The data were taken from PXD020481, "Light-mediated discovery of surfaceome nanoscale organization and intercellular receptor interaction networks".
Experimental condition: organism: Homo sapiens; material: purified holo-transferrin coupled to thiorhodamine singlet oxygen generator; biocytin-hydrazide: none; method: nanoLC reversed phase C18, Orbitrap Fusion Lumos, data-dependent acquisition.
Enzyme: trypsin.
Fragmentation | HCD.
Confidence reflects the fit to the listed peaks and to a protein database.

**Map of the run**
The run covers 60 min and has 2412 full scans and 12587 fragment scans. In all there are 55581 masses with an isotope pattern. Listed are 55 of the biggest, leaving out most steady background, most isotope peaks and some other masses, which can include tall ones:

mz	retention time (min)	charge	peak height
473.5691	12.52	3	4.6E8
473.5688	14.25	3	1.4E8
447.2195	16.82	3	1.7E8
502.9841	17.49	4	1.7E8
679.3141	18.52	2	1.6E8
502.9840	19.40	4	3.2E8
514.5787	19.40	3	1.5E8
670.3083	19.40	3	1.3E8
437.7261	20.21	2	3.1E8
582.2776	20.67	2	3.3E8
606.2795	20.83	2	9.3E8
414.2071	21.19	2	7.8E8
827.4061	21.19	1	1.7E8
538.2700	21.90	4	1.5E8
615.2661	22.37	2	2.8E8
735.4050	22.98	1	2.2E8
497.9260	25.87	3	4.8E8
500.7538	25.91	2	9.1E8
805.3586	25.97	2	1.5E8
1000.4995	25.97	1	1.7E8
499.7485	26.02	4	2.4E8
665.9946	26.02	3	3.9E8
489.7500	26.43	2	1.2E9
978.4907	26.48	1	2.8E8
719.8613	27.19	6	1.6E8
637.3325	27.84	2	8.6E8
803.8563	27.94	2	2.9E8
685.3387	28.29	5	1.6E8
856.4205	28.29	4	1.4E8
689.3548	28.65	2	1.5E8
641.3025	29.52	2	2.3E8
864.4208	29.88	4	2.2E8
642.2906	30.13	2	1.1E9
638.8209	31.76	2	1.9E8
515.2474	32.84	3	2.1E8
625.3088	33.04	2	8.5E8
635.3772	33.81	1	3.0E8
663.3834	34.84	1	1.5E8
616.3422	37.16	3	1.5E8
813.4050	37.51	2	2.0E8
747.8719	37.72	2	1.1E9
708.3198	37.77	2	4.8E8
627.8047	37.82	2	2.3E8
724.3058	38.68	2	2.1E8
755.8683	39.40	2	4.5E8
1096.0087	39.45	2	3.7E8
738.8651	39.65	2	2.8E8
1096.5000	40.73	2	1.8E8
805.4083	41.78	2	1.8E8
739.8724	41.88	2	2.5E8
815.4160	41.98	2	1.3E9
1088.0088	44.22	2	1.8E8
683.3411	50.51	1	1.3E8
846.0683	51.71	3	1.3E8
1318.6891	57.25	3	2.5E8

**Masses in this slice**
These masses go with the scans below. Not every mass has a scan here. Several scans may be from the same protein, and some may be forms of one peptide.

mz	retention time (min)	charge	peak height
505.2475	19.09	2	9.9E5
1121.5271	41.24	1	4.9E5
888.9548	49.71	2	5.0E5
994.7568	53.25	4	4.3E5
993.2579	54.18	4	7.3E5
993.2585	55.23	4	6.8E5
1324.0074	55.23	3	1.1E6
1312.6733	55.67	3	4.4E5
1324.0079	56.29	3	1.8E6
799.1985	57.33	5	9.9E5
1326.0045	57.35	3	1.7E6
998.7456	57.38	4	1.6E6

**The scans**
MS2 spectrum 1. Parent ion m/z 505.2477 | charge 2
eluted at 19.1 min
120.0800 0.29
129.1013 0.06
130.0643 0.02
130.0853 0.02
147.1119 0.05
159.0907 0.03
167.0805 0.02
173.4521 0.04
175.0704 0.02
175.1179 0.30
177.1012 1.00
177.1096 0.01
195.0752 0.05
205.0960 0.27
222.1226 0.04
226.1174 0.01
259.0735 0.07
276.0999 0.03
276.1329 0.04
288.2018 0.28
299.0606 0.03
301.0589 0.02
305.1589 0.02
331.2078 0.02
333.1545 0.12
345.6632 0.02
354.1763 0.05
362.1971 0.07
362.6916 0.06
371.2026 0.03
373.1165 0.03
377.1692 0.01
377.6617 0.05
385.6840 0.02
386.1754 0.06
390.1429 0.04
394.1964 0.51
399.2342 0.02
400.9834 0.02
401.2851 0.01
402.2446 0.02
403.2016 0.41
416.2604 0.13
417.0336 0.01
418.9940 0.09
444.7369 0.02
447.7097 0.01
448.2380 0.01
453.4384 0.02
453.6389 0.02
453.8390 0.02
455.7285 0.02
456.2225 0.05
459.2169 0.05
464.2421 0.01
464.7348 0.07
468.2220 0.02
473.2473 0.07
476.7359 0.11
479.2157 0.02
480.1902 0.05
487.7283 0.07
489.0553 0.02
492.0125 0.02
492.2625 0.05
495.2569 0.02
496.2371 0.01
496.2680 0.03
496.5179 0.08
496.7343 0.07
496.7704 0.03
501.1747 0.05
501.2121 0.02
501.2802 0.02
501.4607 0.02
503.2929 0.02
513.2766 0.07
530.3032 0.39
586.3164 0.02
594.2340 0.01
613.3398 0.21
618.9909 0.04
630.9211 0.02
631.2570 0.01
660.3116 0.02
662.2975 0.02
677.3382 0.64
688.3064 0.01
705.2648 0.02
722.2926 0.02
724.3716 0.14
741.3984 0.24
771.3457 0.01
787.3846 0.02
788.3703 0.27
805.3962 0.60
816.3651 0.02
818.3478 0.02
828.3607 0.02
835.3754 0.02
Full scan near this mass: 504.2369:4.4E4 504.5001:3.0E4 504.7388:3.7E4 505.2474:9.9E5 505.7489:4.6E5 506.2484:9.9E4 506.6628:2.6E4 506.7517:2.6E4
Rank 1: FGQM[Oxidation]QQVR
Conf.: 0.85
Close rivals: GFQM[Oxidation]QQVR, 0.10
Fragment assignments (best match): 175.1179 -> y1 | 402.2446 -> y3 | 530.3032 -> y4 | 677.3382 -> y5 | 805.3962 -> y6 | 403.2016 -> y6 2+ | 205.0960 -> b2 | 333.1545 -> b3 | 480.1902 -> b4 | 835.3754 -> b7 | 513.2766 -> y4-NH3 | 613.3398 -> y5-CH4SO | 660.3116 -> y5-NH3 | 741.3984 -> y6-CH4SO | 788.3703 -> y6-NH3 | 371.2026 -> y6-CH4SO 2+ | 818.3478 -> b7-NH3 | 177.1012 -> a2 | 305.1589 -> a3 | 473.2473 -> precursor-CH4SO 2+ | 496.2371 -> precursor-H2O 2+ | 496.7343 -> precursor-NH3 2+ | 276.0999 -> int. QM[Oxidation] | 120.0800 -> immonium F

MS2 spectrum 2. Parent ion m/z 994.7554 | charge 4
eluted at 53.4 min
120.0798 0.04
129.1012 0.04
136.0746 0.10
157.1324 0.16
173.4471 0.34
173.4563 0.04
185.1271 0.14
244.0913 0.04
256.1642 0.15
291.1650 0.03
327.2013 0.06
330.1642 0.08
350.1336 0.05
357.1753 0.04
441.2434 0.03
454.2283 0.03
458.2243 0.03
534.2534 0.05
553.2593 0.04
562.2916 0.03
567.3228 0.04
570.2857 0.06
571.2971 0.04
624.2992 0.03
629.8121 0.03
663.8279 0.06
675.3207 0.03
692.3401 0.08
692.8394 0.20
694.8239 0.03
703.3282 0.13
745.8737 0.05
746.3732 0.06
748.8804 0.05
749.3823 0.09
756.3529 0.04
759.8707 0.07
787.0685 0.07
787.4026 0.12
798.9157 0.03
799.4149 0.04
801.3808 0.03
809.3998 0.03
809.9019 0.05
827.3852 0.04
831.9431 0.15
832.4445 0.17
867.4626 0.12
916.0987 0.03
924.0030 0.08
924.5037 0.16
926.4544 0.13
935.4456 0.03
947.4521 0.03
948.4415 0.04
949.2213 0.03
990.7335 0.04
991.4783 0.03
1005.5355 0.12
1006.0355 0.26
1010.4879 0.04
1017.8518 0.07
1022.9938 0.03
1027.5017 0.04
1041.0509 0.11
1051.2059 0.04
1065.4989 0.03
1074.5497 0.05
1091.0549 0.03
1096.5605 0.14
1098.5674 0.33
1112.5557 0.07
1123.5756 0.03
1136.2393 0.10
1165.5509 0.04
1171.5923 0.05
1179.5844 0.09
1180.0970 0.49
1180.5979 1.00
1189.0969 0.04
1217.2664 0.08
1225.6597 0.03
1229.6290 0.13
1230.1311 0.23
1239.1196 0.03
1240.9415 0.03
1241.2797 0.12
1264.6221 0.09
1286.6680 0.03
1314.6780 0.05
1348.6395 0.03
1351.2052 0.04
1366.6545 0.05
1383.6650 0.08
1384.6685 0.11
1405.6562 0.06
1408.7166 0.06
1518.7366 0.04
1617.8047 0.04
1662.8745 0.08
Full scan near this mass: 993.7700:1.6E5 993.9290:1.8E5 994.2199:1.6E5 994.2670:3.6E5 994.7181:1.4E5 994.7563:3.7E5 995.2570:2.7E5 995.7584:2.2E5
Rank 1: AIAANEADAVTLDAGLVYDAYLAPNNLKPVVAEFYGSK and a sodium ion in place of a proton (+21.982 Da), position not fixed by the fragments
Conf.: 0.90
Fragment assignments: 291.1650 -> y3 | 454.2283 -> y4 | 801.3808 -> y7 | 1096.5605 -> y10 | 1662.8745 -> y15 | 831.9431 -> y15 2+ | 867.4626 -> y16 2+ | 924.0030 -> y17 2+ | 1005.5355 -> y18 2+ | 1041.0509 -> y19 2+ | 1098.5674 -> y20 2+ | 1180.0970 -> y21 2+ | 787.0685 -> y21 3+ | 1229.6290 -> y22 2+ | 1314.6780 -> y24 2+ | 1112.5557 -> y31 3+ | 1136.2393 -> y32 3+ | 1217.2664 -> y34 3+ | 1240.9415 -> y35 3+ | 1264.6221 -> y36 3+ | 185.1271 -> b2 | 256.1642 -> b3 | 327.2013 -> b4 | 441.2434 -> b5 | 570.2857 -> b6 | 756.3529 -> b8 | 827.3852 -> b9 | 926.4544 -> b10 | 1027.5017 -> b11 | 1348.6395 -> b14 | 1405.6562 -> b15 | 1518.7366 -> b16 | 1617.8047 -> b17 | 129.1012 -> y1-H2O | 1171.5923 -> y21-NH3 2+ | 553.2593 -> b6-NH3 | 624.2992 -> b7-NH3 | 157.1324 -> a2 | 244.0913 -> int. NE | 350.1336 -> int. YDA | 357.1753 -> int. ADAV | 567.3228 -> int. PNNLK | 120.0798 -> immonium F | 136.0746 -> immonium Y | 787.4026 -> y21 3+ 13C | 832.4445 -> y15 2+ 13C | 924.5037 -> y17 2+ 13C | 1006.0355 -> y18 2+ 13C | 1180.5979 -> y21 2+ 13C | 1230.1311 -> y22 2+ 13C | 1241.2797 -> y35 3+ 13C

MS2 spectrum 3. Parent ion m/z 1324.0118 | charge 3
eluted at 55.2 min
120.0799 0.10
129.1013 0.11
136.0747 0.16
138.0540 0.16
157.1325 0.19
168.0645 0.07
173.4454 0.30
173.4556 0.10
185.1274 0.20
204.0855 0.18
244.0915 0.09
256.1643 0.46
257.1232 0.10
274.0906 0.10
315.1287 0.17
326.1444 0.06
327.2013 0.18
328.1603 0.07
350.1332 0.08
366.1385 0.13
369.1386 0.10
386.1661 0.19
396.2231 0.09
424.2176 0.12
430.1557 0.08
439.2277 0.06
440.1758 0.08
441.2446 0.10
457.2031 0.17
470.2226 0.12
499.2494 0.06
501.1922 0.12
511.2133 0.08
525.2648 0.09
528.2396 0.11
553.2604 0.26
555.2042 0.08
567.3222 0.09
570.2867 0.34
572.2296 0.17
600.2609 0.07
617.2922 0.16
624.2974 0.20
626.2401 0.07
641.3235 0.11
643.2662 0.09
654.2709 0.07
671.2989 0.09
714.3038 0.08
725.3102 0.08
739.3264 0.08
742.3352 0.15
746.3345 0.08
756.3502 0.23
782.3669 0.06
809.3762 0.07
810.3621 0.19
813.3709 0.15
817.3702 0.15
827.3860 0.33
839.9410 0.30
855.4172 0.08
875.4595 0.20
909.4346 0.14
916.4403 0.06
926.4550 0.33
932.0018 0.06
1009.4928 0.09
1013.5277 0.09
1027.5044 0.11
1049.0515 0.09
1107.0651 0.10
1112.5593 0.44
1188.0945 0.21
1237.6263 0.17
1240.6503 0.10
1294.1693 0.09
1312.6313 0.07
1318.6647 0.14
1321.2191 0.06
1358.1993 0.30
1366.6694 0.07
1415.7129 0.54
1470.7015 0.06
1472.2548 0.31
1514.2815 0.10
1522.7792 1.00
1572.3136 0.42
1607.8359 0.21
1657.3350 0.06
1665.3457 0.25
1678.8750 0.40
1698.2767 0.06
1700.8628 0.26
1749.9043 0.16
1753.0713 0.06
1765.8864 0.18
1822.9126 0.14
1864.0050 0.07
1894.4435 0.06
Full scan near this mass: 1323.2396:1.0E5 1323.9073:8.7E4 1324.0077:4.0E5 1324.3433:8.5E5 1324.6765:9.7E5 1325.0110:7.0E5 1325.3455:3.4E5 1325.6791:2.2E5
Rank 1: unassigned

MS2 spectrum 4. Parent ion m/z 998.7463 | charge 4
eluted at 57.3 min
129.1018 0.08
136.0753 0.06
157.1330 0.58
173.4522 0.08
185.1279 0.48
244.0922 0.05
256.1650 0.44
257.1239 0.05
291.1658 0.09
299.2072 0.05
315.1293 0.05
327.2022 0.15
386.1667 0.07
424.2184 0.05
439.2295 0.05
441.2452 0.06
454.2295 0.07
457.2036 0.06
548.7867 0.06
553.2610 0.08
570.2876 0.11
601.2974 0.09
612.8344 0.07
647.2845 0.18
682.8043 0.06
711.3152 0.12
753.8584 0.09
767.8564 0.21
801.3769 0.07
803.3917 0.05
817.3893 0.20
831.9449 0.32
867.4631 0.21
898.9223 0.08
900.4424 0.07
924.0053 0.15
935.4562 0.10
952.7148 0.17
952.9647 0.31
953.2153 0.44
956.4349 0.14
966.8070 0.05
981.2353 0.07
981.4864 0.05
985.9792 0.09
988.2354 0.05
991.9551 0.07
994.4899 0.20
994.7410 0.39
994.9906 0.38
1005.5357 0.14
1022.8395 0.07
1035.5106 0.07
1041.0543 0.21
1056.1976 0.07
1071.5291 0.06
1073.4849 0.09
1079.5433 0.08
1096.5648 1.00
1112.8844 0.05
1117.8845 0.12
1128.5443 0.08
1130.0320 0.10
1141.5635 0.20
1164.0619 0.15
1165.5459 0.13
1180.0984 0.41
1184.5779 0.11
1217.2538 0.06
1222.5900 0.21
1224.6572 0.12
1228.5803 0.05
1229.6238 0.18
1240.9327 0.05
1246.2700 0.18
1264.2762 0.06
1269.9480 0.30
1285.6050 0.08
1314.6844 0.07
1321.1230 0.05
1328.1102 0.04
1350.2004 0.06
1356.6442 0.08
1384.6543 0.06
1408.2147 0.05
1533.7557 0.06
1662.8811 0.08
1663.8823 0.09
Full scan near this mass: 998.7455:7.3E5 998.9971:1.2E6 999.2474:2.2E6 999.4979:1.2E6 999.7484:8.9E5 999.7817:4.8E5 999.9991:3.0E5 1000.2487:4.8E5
Against scan 2, the neutral mass is about 15.96 Da heavier. The peaks in common include that scan's y15 2+, y16 2+, y17 2+, y18 2+, y19 2+, y21 2+, y22 2+ and y24 2+. Moved by the same mass, divided by the ion's charge: scan 2's y31 3+ to 1117.8845, y32 3+ to 1141.5635, y34 3+ to 1222.5900, y35 3+ to 1246.2700, y36 3+ to 1269.9480.
Rank 1: AIAANEADAVTLDAGLVYDAYLAPNNLKPVVAEFYGSK and a calcium ion in place of two protons (+37.947 Da), position not fixed by the fragments
Conf.: 0.90
Fragment assignments: 291.1658 -> y3 | 454.2295 -> y4 | 601.2974 -> y5 | 801.3769 -> y7 | 900.4424 -> y8 | 1096.5648 -> y10 | 548.7867 -> y10 2+ | 1224.6572 -> y11 | 612.8344 -> y11 2+ | 1662.8811 -> y15 | 831.9449 -> y15 2+ | 867.4631 -> y16 2+ | 924.0053 -> y17 2+ | 1005.5357 -> y18 2+ | 1041.0543 -> y19 2+ | 1180.0984 -> y21 2+ | 1229.6238 -> y22 2+ | 1314.6844 -> y24 2+ | 1350.2004 -> y25 2+ | 1533.7557 -> y28 2+ | 1022.8395 -> y28 3+ | 1079.5433 -> y30 3+ | 1117.8845 -> y31 3+ | 1141.5635 -> y32 3+ | 1184.5779 -> y33 3+ | 1222.5900 -> y34 3+ | 1246.2700 -> y35 3+ | 1269.9480 -> y36 3+ | 952.7148 -> y36 4+ | 185.1279 -> b2 | 256.1650 -> b3 | 327.2022 -> b4 | 441.2452 -> b5 | 570.2876 -> b6 | 129.1018 -> y1-H2O | 424.2184 -> b5-NH3 | 553.2610 -> b6-NH3 | 157.1330 -> a2 | 299.2072 -> a4 | 994.4899 -> precursor-NH3 4+ | 244.0922 -> int. NE | 257.1239 -> int. AAN | 315.1293 -> int. ANE | 386.1667 -> int. AANE | 439.2295 -> int. PNNL | 136.0753 -> immonium Y | 952.9647 -> y36 4+ 13C | 953.2153 -> y36 4+ 13C2 | 994.7410 -> precursor-NH3 4+ 13C | 994.9906 -> precursor-NH3 4+ 13C2 | 1663.8823 -> y15 13C

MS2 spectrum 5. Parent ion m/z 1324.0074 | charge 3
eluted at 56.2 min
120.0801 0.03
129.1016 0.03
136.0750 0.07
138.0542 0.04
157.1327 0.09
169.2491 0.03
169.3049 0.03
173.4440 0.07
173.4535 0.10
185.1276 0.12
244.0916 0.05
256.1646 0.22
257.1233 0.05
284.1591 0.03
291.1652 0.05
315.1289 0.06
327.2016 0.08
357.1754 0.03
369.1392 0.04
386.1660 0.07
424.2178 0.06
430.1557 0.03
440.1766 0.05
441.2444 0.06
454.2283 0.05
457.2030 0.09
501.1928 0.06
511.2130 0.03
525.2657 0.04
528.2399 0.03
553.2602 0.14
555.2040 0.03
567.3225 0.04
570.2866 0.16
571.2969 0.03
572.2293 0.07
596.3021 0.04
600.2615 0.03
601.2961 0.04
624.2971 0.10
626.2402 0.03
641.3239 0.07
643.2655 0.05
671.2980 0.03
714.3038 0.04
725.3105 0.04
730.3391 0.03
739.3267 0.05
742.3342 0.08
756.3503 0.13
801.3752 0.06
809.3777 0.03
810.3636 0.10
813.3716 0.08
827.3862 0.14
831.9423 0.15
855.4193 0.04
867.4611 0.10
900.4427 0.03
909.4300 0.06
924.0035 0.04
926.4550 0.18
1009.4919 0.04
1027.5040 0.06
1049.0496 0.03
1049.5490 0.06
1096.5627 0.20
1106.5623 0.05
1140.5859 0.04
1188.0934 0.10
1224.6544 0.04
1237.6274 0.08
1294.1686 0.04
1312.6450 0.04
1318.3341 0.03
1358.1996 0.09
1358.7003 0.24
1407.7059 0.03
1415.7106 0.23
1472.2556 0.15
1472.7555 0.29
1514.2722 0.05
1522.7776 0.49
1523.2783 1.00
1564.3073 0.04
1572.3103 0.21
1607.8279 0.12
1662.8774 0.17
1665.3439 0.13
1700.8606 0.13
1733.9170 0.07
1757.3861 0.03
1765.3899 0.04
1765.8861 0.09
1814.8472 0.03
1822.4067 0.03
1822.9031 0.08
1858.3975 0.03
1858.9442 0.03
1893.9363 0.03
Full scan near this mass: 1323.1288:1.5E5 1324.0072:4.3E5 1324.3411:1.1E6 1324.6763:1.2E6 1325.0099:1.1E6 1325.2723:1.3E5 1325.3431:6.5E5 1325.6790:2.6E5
Rank 1: no confident match

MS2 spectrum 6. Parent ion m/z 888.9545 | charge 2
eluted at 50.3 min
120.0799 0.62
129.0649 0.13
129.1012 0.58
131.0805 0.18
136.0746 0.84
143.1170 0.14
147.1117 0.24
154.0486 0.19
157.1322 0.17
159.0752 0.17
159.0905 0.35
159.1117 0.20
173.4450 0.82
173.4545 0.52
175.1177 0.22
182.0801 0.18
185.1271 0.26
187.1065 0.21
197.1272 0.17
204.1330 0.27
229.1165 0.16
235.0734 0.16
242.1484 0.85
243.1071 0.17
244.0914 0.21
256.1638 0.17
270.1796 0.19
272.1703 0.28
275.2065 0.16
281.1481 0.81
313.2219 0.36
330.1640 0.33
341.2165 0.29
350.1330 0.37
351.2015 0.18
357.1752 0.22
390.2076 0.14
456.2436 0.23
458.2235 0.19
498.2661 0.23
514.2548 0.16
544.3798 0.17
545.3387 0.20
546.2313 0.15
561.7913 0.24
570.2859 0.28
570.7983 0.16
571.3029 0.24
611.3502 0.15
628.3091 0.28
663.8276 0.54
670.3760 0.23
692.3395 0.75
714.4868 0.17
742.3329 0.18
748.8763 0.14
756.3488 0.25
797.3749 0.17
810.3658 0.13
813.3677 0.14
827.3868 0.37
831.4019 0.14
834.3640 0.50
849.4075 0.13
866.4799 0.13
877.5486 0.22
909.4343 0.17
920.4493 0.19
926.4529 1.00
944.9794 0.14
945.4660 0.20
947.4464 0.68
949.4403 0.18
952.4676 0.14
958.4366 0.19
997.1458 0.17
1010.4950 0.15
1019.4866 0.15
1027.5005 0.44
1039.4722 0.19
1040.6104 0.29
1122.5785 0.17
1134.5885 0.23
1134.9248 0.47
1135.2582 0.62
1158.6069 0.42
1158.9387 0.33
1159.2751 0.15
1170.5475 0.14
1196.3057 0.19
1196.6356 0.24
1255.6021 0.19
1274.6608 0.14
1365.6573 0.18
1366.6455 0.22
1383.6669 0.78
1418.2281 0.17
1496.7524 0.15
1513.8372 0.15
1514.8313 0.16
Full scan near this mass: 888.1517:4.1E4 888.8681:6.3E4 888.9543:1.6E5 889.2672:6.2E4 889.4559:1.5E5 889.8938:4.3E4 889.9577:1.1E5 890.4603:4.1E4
Relative to scan 2, the neutral mass is about 2199.10 Da lighter. The peaks in common include scan 2's b2, b3, b6, b8, b9, b10 and b11.
Rank 1: AIAANEADAVTLDAGLVY
Conf.: 0.99
Fragment assignments: 182.0801 -> y1 | 281.1481 -> y2 | 185.1271 -> b2 | 256.1638 -> b3 | 570.2859 -> b6 | 756.3488 -> b8 | 827.3868 -> b9 | 926.4529 -> b10 | 1027.5005 -> b11 | 1255.6021 -> b13 | 1383.6669 -> b15 | 1496.7524 -> b16 | 810.3658 -> b9-NH3 | 909.4343 -> b10-NH3 | 1122.5785 -> b12-H2O | 1365.6573 -> b15-H2O | 1366.6455 -> b15-NH3 | 157.1322 -> a2 | 242.1484 -> int. AGL | 244.0914 -> int. DAG | 270.1796 -> int. GLV | 330.1640 -> int. TLD | 341.2165 -> int. AGLV | 357.1752 -> int. ADAV | 136.0746 -> immonium Y

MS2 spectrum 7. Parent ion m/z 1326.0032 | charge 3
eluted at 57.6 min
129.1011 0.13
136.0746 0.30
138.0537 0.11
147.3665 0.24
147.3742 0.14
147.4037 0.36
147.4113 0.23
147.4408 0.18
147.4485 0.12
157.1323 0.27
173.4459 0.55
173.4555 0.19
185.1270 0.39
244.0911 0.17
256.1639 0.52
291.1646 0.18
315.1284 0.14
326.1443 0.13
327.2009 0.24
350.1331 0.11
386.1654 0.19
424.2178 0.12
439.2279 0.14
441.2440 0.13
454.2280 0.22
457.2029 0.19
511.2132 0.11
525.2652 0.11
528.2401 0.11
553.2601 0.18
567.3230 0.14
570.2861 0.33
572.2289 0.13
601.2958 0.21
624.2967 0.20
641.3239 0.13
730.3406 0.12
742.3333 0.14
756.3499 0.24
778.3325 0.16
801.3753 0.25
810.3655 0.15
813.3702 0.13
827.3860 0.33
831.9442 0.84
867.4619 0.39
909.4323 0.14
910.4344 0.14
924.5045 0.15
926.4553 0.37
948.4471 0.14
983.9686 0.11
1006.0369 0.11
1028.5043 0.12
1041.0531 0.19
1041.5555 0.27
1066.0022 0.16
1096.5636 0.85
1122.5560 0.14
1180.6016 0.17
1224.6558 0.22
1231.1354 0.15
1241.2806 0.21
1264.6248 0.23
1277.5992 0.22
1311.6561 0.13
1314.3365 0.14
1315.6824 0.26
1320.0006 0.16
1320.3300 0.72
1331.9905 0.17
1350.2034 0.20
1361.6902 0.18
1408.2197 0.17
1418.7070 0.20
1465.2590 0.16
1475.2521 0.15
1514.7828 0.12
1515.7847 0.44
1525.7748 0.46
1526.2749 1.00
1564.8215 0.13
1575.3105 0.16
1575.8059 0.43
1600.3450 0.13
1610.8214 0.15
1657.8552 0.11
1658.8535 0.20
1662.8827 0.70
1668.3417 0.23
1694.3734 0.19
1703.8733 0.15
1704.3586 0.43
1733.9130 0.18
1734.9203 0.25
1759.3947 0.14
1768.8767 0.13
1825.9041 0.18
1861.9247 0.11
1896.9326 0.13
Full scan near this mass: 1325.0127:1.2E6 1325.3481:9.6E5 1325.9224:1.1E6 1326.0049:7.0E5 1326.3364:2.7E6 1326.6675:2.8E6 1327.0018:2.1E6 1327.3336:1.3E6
The same neutral mass as scan 2, at another charge, but 4 min later. Shared peaks include scan 2's y4, y7, y10, y15, y15 2+, y16 2+, y19 2+ and y36 3+.
Rank 1: AIAANEADAVTLDAGLVYDAYLAPNNLKPVVAEFYGSK with a sodium ion in place of a proton (+21.982 Da) (unlocalised)
Conf.: 0.90
Fragment assignments: 291.1646 -> y3 | 454.2280 -> y4 | 601.2958 -> y5 | 730.3406 -> y6 | 801.3753 -> y7 | 1096.5636 -> y10 | 1224.6558 -> y11 | 1662.8827 -> y15 | 831.9442 -> y15 2+ | 1733.9130 -> y16 | 867.4619 -> y16 2+ | 1041.0531 -> y19 2+ | 1350.2034 -> y25 2+ | 1418.7070 -> y26 2+ | 1475.2521 -> y27 2+ | 1525.7748 -> y28 2+ | 1575.3105 -> y29 2+ | 1610.8214 -> y30 2+ | 1668.3417 -> y31 2+ | 1264.6248 -> y36 3+ | 185.1270 -> b2 | 256.1639 -> b3 | 327.2009 -> b4 | 441.2440 -> b5 | 570.2861 -> b6 | 641.3239 -> b7 | 756.3499 -> b8 | 827.3860 -> b9 | 926.4553 -> b10 | 1277.5992 -> b13 | 129.1011 -> y1-H2O | 424.2178 -> b5-NH3 | 553.2601 -> b6-NH3 | 624.2967 -> b7-NH3 | 810.3655 -> b9-NH3 | 909.4323 -> b10-NH3 | 157.1323 -> a2 | 1320.0006 -> precursor-H2O 3+ | 1320.3300 -> precursor-NH3 3+ | 244.0911 -> int. NE | 315.1284 -> int. ANE | 326.1443 -> int. PNN | 350.1331 -> int. YDA | 386.1654 -> int. AANE | 439.2279 -> int. PNNL | 511.2132 -> int. AEFY | 567.3230 -> int. PNNLK | 136.0746 -> immonium Y | 910.4344 -> b10-NH3 13C | 1041.5555 -> y19 2+ 13C | 1526.2749 -> y28 2+ 13C | 1575.8059 -> y29 2+ 13C | 1734.9203 -> y16 13C

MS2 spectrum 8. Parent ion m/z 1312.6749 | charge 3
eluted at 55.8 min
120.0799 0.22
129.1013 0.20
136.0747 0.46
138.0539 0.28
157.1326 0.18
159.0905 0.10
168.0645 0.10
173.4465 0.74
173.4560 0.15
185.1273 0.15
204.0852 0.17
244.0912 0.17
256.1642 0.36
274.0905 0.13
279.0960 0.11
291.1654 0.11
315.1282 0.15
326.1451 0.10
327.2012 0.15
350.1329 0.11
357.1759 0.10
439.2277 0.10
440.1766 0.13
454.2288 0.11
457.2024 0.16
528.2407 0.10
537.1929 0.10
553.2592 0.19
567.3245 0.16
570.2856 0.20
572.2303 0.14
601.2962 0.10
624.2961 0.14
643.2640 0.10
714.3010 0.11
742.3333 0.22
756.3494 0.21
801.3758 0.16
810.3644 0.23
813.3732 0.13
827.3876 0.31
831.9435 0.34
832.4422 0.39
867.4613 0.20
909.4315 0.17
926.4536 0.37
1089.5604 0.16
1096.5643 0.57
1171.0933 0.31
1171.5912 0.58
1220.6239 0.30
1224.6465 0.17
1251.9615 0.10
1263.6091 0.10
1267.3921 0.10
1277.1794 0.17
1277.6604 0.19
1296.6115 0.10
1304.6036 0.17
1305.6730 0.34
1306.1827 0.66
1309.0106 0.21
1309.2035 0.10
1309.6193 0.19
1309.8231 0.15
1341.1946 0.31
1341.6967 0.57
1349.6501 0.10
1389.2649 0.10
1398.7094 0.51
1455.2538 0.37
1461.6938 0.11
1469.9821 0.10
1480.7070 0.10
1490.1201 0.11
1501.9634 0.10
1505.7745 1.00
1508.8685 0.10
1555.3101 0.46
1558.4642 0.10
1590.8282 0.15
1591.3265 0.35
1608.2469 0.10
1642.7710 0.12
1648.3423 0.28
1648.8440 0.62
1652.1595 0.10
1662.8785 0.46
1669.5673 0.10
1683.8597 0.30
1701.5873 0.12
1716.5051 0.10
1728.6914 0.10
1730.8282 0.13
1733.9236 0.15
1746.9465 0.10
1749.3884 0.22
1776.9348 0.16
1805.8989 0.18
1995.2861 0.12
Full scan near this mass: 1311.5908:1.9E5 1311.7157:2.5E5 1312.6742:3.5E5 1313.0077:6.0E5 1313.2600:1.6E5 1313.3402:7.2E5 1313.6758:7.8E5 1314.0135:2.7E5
Relative to scan 7, this peptide measures about 39.98 Da lighter. Shared peaks include scan 7's y5, y7, y10, y11, y15, y15 2+, y16 and y16 2+. Moved by the same mass, divided by the ion's charge: scan 7's y26 2+ to 1398.7094, y27 2+ to 1455.2538, y28 2+ to 1505.7745, y29 2+ to 1555.3101, y30 2+ to 1590.8282.
Rank 1: AIAANEADAVTLDAGLVYD[Dehydrated]AYLAPNNLKPVVAEFYGSK
Conf.: 0.85
Close rivals: none of these, 0.15
Fragment assignments: 291.1654 -> y3 | 454.2288 -> y4 | 601.2962 -> y5 | 801.3758 -> y7 | 1096.5643 -> y10 | 1224.6465 -> y11 | 1662.8785 -> y15 | 831.9435 -> y15 2+ | 1733.9236 -> y16 | 867.4613 -> y16 2+ | 1089.5604 -> y20 2+ | 1171.0933 -> y21 2+ | 1220.6239 -> y22 2+ | 1277.1794 -> y23 2+ | 1305.6730 -> y24 2+ | 1341.1946 -> y25 2+ | 1398.7094 -> y26 2+ | 1455.2538 -> y27 2+ | 1505.7745 -> y28 2+ | 1555.3101 -> y29 2+ | 1590.8282 -> y30 2+ | 1648.3423 -> y31 2+ | 1683.8597 -> y32 2+ | 185.1273 -> b2 | 256.1642 -> b3 | 327.2012 -> b4 | 570.2856 -> b6 | 756.3494 -> b8 | 827.3876 -> b9 | 926.4536 -> b10 | 129.1013 -> y1-H2O | 553.2592 -> b6-NH3 | 624.2961 -> b7-NH3 | 810.3644 -> b9-NH3 | 909.4315 -> b10-NH3 | 1309.6193 -> b14-NH3 | 157.1326 -> a2 | 244.0912 -> int. NE | 315.1282 -> int. ANE | 326.1451 -> int. PNN | 357.1759 -> int. ADAV | 439.2277 -> int. PNNL | 440.1766 -> int. EFY | 567.3245 -> int. PNNLK | 120.0799 -> immonium F | 136.0747 -> immonium Y | 832.4422 -> y15 2+ 13C | 1171.5912 -> y21 2+ 13C | 1306.1827 -> y24 2+ 13C | 1341.6967 -> y25 2+ 13C | 1591.3265 -> y30 2+ 13C | 1648.8440 -> y31 2+ 13C

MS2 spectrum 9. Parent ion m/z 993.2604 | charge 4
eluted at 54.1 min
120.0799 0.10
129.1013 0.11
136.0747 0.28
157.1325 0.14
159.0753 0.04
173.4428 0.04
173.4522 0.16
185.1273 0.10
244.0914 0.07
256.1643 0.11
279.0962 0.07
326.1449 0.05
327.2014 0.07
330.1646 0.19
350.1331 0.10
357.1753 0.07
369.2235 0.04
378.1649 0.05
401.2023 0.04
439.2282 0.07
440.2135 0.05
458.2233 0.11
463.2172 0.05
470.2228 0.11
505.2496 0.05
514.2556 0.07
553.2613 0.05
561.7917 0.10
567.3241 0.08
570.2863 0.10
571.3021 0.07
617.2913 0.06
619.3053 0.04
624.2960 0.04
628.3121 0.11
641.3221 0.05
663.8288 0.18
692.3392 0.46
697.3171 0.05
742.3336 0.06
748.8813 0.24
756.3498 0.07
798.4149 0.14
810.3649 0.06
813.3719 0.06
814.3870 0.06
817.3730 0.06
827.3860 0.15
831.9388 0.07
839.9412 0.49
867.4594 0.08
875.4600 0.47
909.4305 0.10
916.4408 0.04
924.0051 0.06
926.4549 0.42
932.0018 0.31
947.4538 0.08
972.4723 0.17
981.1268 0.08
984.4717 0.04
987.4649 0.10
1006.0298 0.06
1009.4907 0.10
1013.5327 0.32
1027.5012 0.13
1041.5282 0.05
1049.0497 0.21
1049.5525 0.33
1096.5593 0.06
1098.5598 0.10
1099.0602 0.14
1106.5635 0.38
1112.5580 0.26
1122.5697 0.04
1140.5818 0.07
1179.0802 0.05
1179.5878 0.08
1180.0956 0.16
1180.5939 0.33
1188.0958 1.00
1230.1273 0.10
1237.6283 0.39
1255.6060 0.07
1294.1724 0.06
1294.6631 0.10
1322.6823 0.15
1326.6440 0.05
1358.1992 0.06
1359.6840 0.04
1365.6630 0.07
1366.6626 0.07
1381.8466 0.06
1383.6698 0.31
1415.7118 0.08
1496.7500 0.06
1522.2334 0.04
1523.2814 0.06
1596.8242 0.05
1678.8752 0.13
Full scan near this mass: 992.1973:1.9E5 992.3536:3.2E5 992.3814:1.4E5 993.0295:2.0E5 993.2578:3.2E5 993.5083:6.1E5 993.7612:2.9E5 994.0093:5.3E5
Rank 1: unknown

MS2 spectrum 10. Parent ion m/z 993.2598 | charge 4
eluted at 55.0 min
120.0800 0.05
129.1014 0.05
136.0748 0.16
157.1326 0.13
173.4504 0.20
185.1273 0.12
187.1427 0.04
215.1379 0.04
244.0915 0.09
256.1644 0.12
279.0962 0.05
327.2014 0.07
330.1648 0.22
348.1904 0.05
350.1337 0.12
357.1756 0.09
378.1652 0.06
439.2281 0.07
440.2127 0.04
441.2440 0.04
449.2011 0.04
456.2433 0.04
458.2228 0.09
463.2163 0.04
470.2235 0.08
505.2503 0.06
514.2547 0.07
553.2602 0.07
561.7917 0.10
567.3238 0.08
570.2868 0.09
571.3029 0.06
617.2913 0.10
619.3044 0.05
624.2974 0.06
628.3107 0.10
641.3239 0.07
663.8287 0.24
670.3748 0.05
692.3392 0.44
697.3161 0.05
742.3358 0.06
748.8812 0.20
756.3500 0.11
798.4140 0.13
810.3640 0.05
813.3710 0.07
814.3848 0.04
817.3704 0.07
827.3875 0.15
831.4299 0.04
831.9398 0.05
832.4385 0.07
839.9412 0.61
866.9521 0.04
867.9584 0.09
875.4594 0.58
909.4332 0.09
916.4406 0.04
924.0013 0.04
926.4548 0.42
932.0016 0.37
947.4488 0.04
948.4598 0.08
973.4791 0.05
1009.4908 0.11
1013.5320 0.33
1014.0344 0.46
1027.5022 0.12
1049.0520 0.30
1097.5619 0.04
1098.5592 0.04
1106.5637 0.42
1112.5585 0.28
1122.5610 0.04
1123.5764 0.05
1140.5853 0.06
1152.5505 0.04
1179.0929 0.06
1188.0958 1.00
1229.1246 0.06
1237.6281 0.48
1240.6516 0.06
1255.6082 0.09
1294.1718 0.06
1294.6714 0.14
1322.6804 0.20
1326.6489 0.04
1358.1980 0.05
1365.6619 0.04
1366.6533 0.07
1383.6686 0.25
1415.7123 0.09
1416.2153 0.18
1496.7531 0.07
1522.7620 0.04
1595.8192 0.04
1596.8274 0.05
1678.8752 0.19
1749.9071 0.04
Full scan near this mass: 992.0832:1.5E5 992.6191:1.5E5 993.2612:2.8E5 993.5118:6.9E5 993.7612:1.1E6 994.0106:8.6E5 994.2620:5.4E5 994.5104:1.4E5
Rank 1: not identified

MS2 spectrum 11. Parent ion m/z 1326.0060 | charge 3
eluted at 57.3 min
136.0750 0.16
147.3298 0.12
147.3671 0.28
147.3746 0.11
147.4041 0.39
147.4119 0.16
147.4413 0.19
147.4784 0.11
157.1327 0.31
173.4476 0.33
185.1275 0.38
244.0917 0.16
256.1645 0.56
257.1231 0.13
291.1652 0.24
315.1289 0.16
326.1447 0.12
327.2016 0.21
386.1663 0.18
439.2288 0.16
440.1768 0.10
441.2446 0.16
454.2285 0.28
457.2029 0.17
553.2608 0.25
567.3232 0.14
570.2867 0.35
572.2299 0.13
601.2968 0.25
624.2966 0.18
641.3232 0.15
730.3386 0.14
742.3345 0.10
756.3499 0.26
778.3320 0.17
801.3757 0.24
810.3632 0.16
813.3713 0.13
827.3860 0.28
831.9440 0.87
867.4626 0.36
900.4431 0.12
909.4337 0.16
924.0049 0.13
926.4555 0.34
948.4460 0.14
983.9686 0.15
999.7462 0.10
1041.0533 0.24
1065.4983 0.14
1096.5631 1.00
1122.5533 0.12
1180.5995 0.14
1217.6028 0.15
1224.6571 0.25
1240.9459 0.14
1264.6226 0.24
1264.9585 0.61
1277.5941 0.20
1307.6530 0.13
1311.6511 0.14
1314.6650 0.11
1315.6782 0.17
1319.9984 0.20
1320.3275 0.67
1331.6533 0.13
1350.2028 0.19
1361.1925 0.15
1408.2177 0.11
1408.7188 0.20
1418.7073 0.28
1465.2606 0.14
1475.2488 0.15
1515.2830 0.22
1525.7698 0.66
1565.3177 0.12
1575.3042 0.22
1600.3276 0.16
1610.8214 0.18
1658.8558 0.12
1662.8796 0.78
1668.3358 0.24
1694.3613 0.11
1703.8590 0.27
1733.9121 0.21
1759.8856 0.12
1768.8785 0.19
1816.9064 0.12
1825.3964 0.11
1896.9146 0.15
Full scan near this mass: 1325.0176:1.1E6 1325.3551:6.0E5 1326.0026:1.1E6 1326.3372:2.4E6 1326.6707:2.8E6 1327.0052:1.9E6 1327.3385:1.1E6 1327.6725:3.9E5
Same neutral mass as scan 2, at another charge, but 4 min later. Shared peaks include scan 2's y10, y15, y15 2+, y16 2+, y17 2+, y19 2+, y35 3+ and y36 3+.
Rank 1: AIAANEADAVTLDAGLVYDAYLAPNNLKPVVAEFYGSK plus a sodium ion in place of a proton (+21.982 Da), site not determined
Conf.: 0.90
Fragment assignments: 291.1652 -> y3 | 454.2285 -> y4 | 601.2968 -> y5 | 730.3386 -> y6 | 801.3757 -> y7 | 900.4431 -> y8 | 1096.5631 -> y10 | 1224.6571 -> y11 | 1662.8796 -> y15 | 831.9440 -> y15 2+ | 1733.9121 -> y16 | 867.4626 -> y16 2+ | 924.0049 -> y17 2+ | 1041.0533 -> y19 2+ | 1350.2028 -> y25 2+ | 1418.7073 -> y26 2+ | 1475.2488 -> y27 2+ | 1525.7698 -> y28 2+ | 1575.3042 -> y29 2+ | 1610.8214 -> y30 2+ | 1668.3358 -> y31 2+ | 1703.8590 -> y32 2+ | 1825.3964 -> y34 2+ | 1240.9459 -> y35 3+ | 1264.6226 -> y36 3+ | 185.1275 -> b2 | 256.1645 -> b3 | 327.2016 -> b4 | 441.2446 -> b5 | 570.2867 -> b6 | 641.3232 -> b7 | 756.3499 -> b8 | 827.3860 -> b9 | 926.4555 -> b10 | 1277.5941 -> b13 | 553.2608 -> b6-NH3 | 624.2966 -> b7-NH3 | 810.3632 -> b9-NH3 | 909.4337 -> b10-NH3 | 157.1327 -> a2 | 1319.9984 -> precursor-H2O 3+ | 1320.3275 -> precursor-NH3 3+ | 244.0917 -> int. NE | 257.1231 -> int. AAN | 315.1289 -> int. ANE | 326.1447 -> int. PNN | 386.1663 -> int. AANE | 439.2288 -> int. PNNL | 440.1768 -> int. EFY | 567.3232 -> int. PNNLK | 136.0750 -> immonium Y | 1264.9585 -> y36 3+ 13C

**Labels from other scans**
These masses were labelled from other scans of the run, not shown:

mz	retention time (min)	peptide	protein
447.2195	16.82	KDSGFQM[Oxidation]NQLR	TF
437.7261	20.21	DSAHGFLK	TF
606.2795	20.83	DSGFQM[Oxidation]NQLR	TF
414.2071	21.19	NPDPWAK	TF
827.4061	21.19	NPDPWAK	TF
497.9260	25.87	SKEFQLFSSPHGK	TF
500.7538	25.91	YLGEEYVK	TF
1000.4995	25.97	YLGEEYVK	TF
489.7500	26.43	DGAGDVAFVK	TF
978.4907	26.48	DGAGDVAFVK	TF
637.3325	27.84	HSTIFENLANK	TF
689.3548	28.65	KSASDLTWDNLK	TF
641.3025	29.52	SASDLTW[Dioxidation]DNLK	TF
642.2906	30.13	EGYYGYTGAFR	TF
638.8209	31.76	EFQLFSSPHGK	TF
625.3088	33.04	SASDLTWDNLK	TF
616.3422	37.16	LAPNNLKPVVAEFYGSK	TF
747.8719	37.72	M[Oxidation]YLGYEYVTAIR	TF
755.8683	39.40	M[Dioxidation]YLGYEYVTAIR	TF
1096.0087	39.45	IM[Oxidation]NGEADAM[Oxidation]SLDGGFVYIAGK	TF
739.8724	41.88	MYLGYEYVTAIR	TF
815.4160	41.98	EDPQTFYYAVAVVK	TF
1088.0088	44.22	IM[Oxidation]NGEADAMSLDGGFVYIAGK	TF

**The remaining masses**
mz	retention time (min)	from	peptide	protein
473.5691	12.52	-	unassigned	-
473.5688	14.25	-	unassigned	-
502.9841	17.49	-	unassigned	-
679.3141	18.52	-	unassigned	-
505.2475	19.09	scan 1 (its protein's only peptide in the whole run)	FGQM[Oxidation]QQVR	ALX4 (rests on one peptide)
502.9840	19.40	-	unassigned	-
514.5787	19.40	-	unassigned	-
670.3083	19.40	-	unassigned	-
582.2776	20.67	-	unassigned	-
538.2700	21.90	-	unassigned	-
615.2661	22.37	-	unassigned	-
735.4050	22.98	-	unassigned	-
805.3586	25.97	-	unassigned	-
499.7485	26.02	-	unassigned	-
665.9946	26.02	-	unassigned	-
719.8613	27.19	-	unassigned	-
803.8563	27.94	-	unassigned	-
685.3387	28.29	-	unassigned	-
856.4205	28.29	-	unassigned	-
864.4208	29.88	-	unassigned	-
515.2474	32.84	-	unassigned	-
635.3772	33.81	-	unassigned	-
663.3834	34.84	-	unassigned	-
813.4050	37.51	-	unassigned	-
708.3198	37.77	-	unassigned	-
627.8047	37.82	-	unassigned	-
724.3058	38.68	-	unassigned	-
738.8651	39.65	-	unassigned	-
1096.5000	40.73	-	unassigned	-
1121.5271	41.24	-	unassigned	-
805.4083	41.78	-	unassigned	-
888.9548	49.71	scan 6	AIAANEADAVTLDAGLVY	TF
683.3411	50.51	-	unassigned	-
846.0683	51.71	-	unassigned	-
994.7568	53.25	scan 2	AIAANEADAVTLDAGLVYDAYLAPNNLKPVVAEFYGSK, carrying a sodium ion in place of a proton (+21.982 Da) at an undetermined site	TF
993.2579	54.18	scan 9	unassigned	-
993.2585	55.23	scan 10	unassigned	-
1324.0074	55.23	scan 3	unassigned	-
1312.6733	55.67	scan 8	AIAANEADAVTLDAGLVYD[Dehydrated]AYLAPNNLKPVVAEFYGSK	TF
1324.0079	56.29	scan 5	unassigned	-
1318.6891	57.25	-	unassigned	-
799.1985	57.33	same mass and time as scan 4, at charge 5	AIAANEADAVTLDAGLVYDAYLAPNNLKPVVAEFYGSK with a calcium ion in place of two protons (+37.947 Da) (unlocalised)	TF
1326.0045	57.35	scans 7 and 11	AIAANEADAVTLDAGLVYDAYLAPNNLKPVVAEFYGSK and a sodium ion in place of a proton (+21.982 Da), position not fixed by the fragments	TF
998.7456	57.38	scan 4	AIAANEADAVTLDAGLVYDAYLAPNNLKPVVAEFYGSK plus a calcium ion in place of two protons (+37.947 Da), site not determined	TF

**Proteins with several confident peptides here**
- Scans 2, 4, 6, 7, 8 and 11: 2 peptides of Serotransferrin (TF, P02787). These scans cover residues 70-107 of its 698 residues.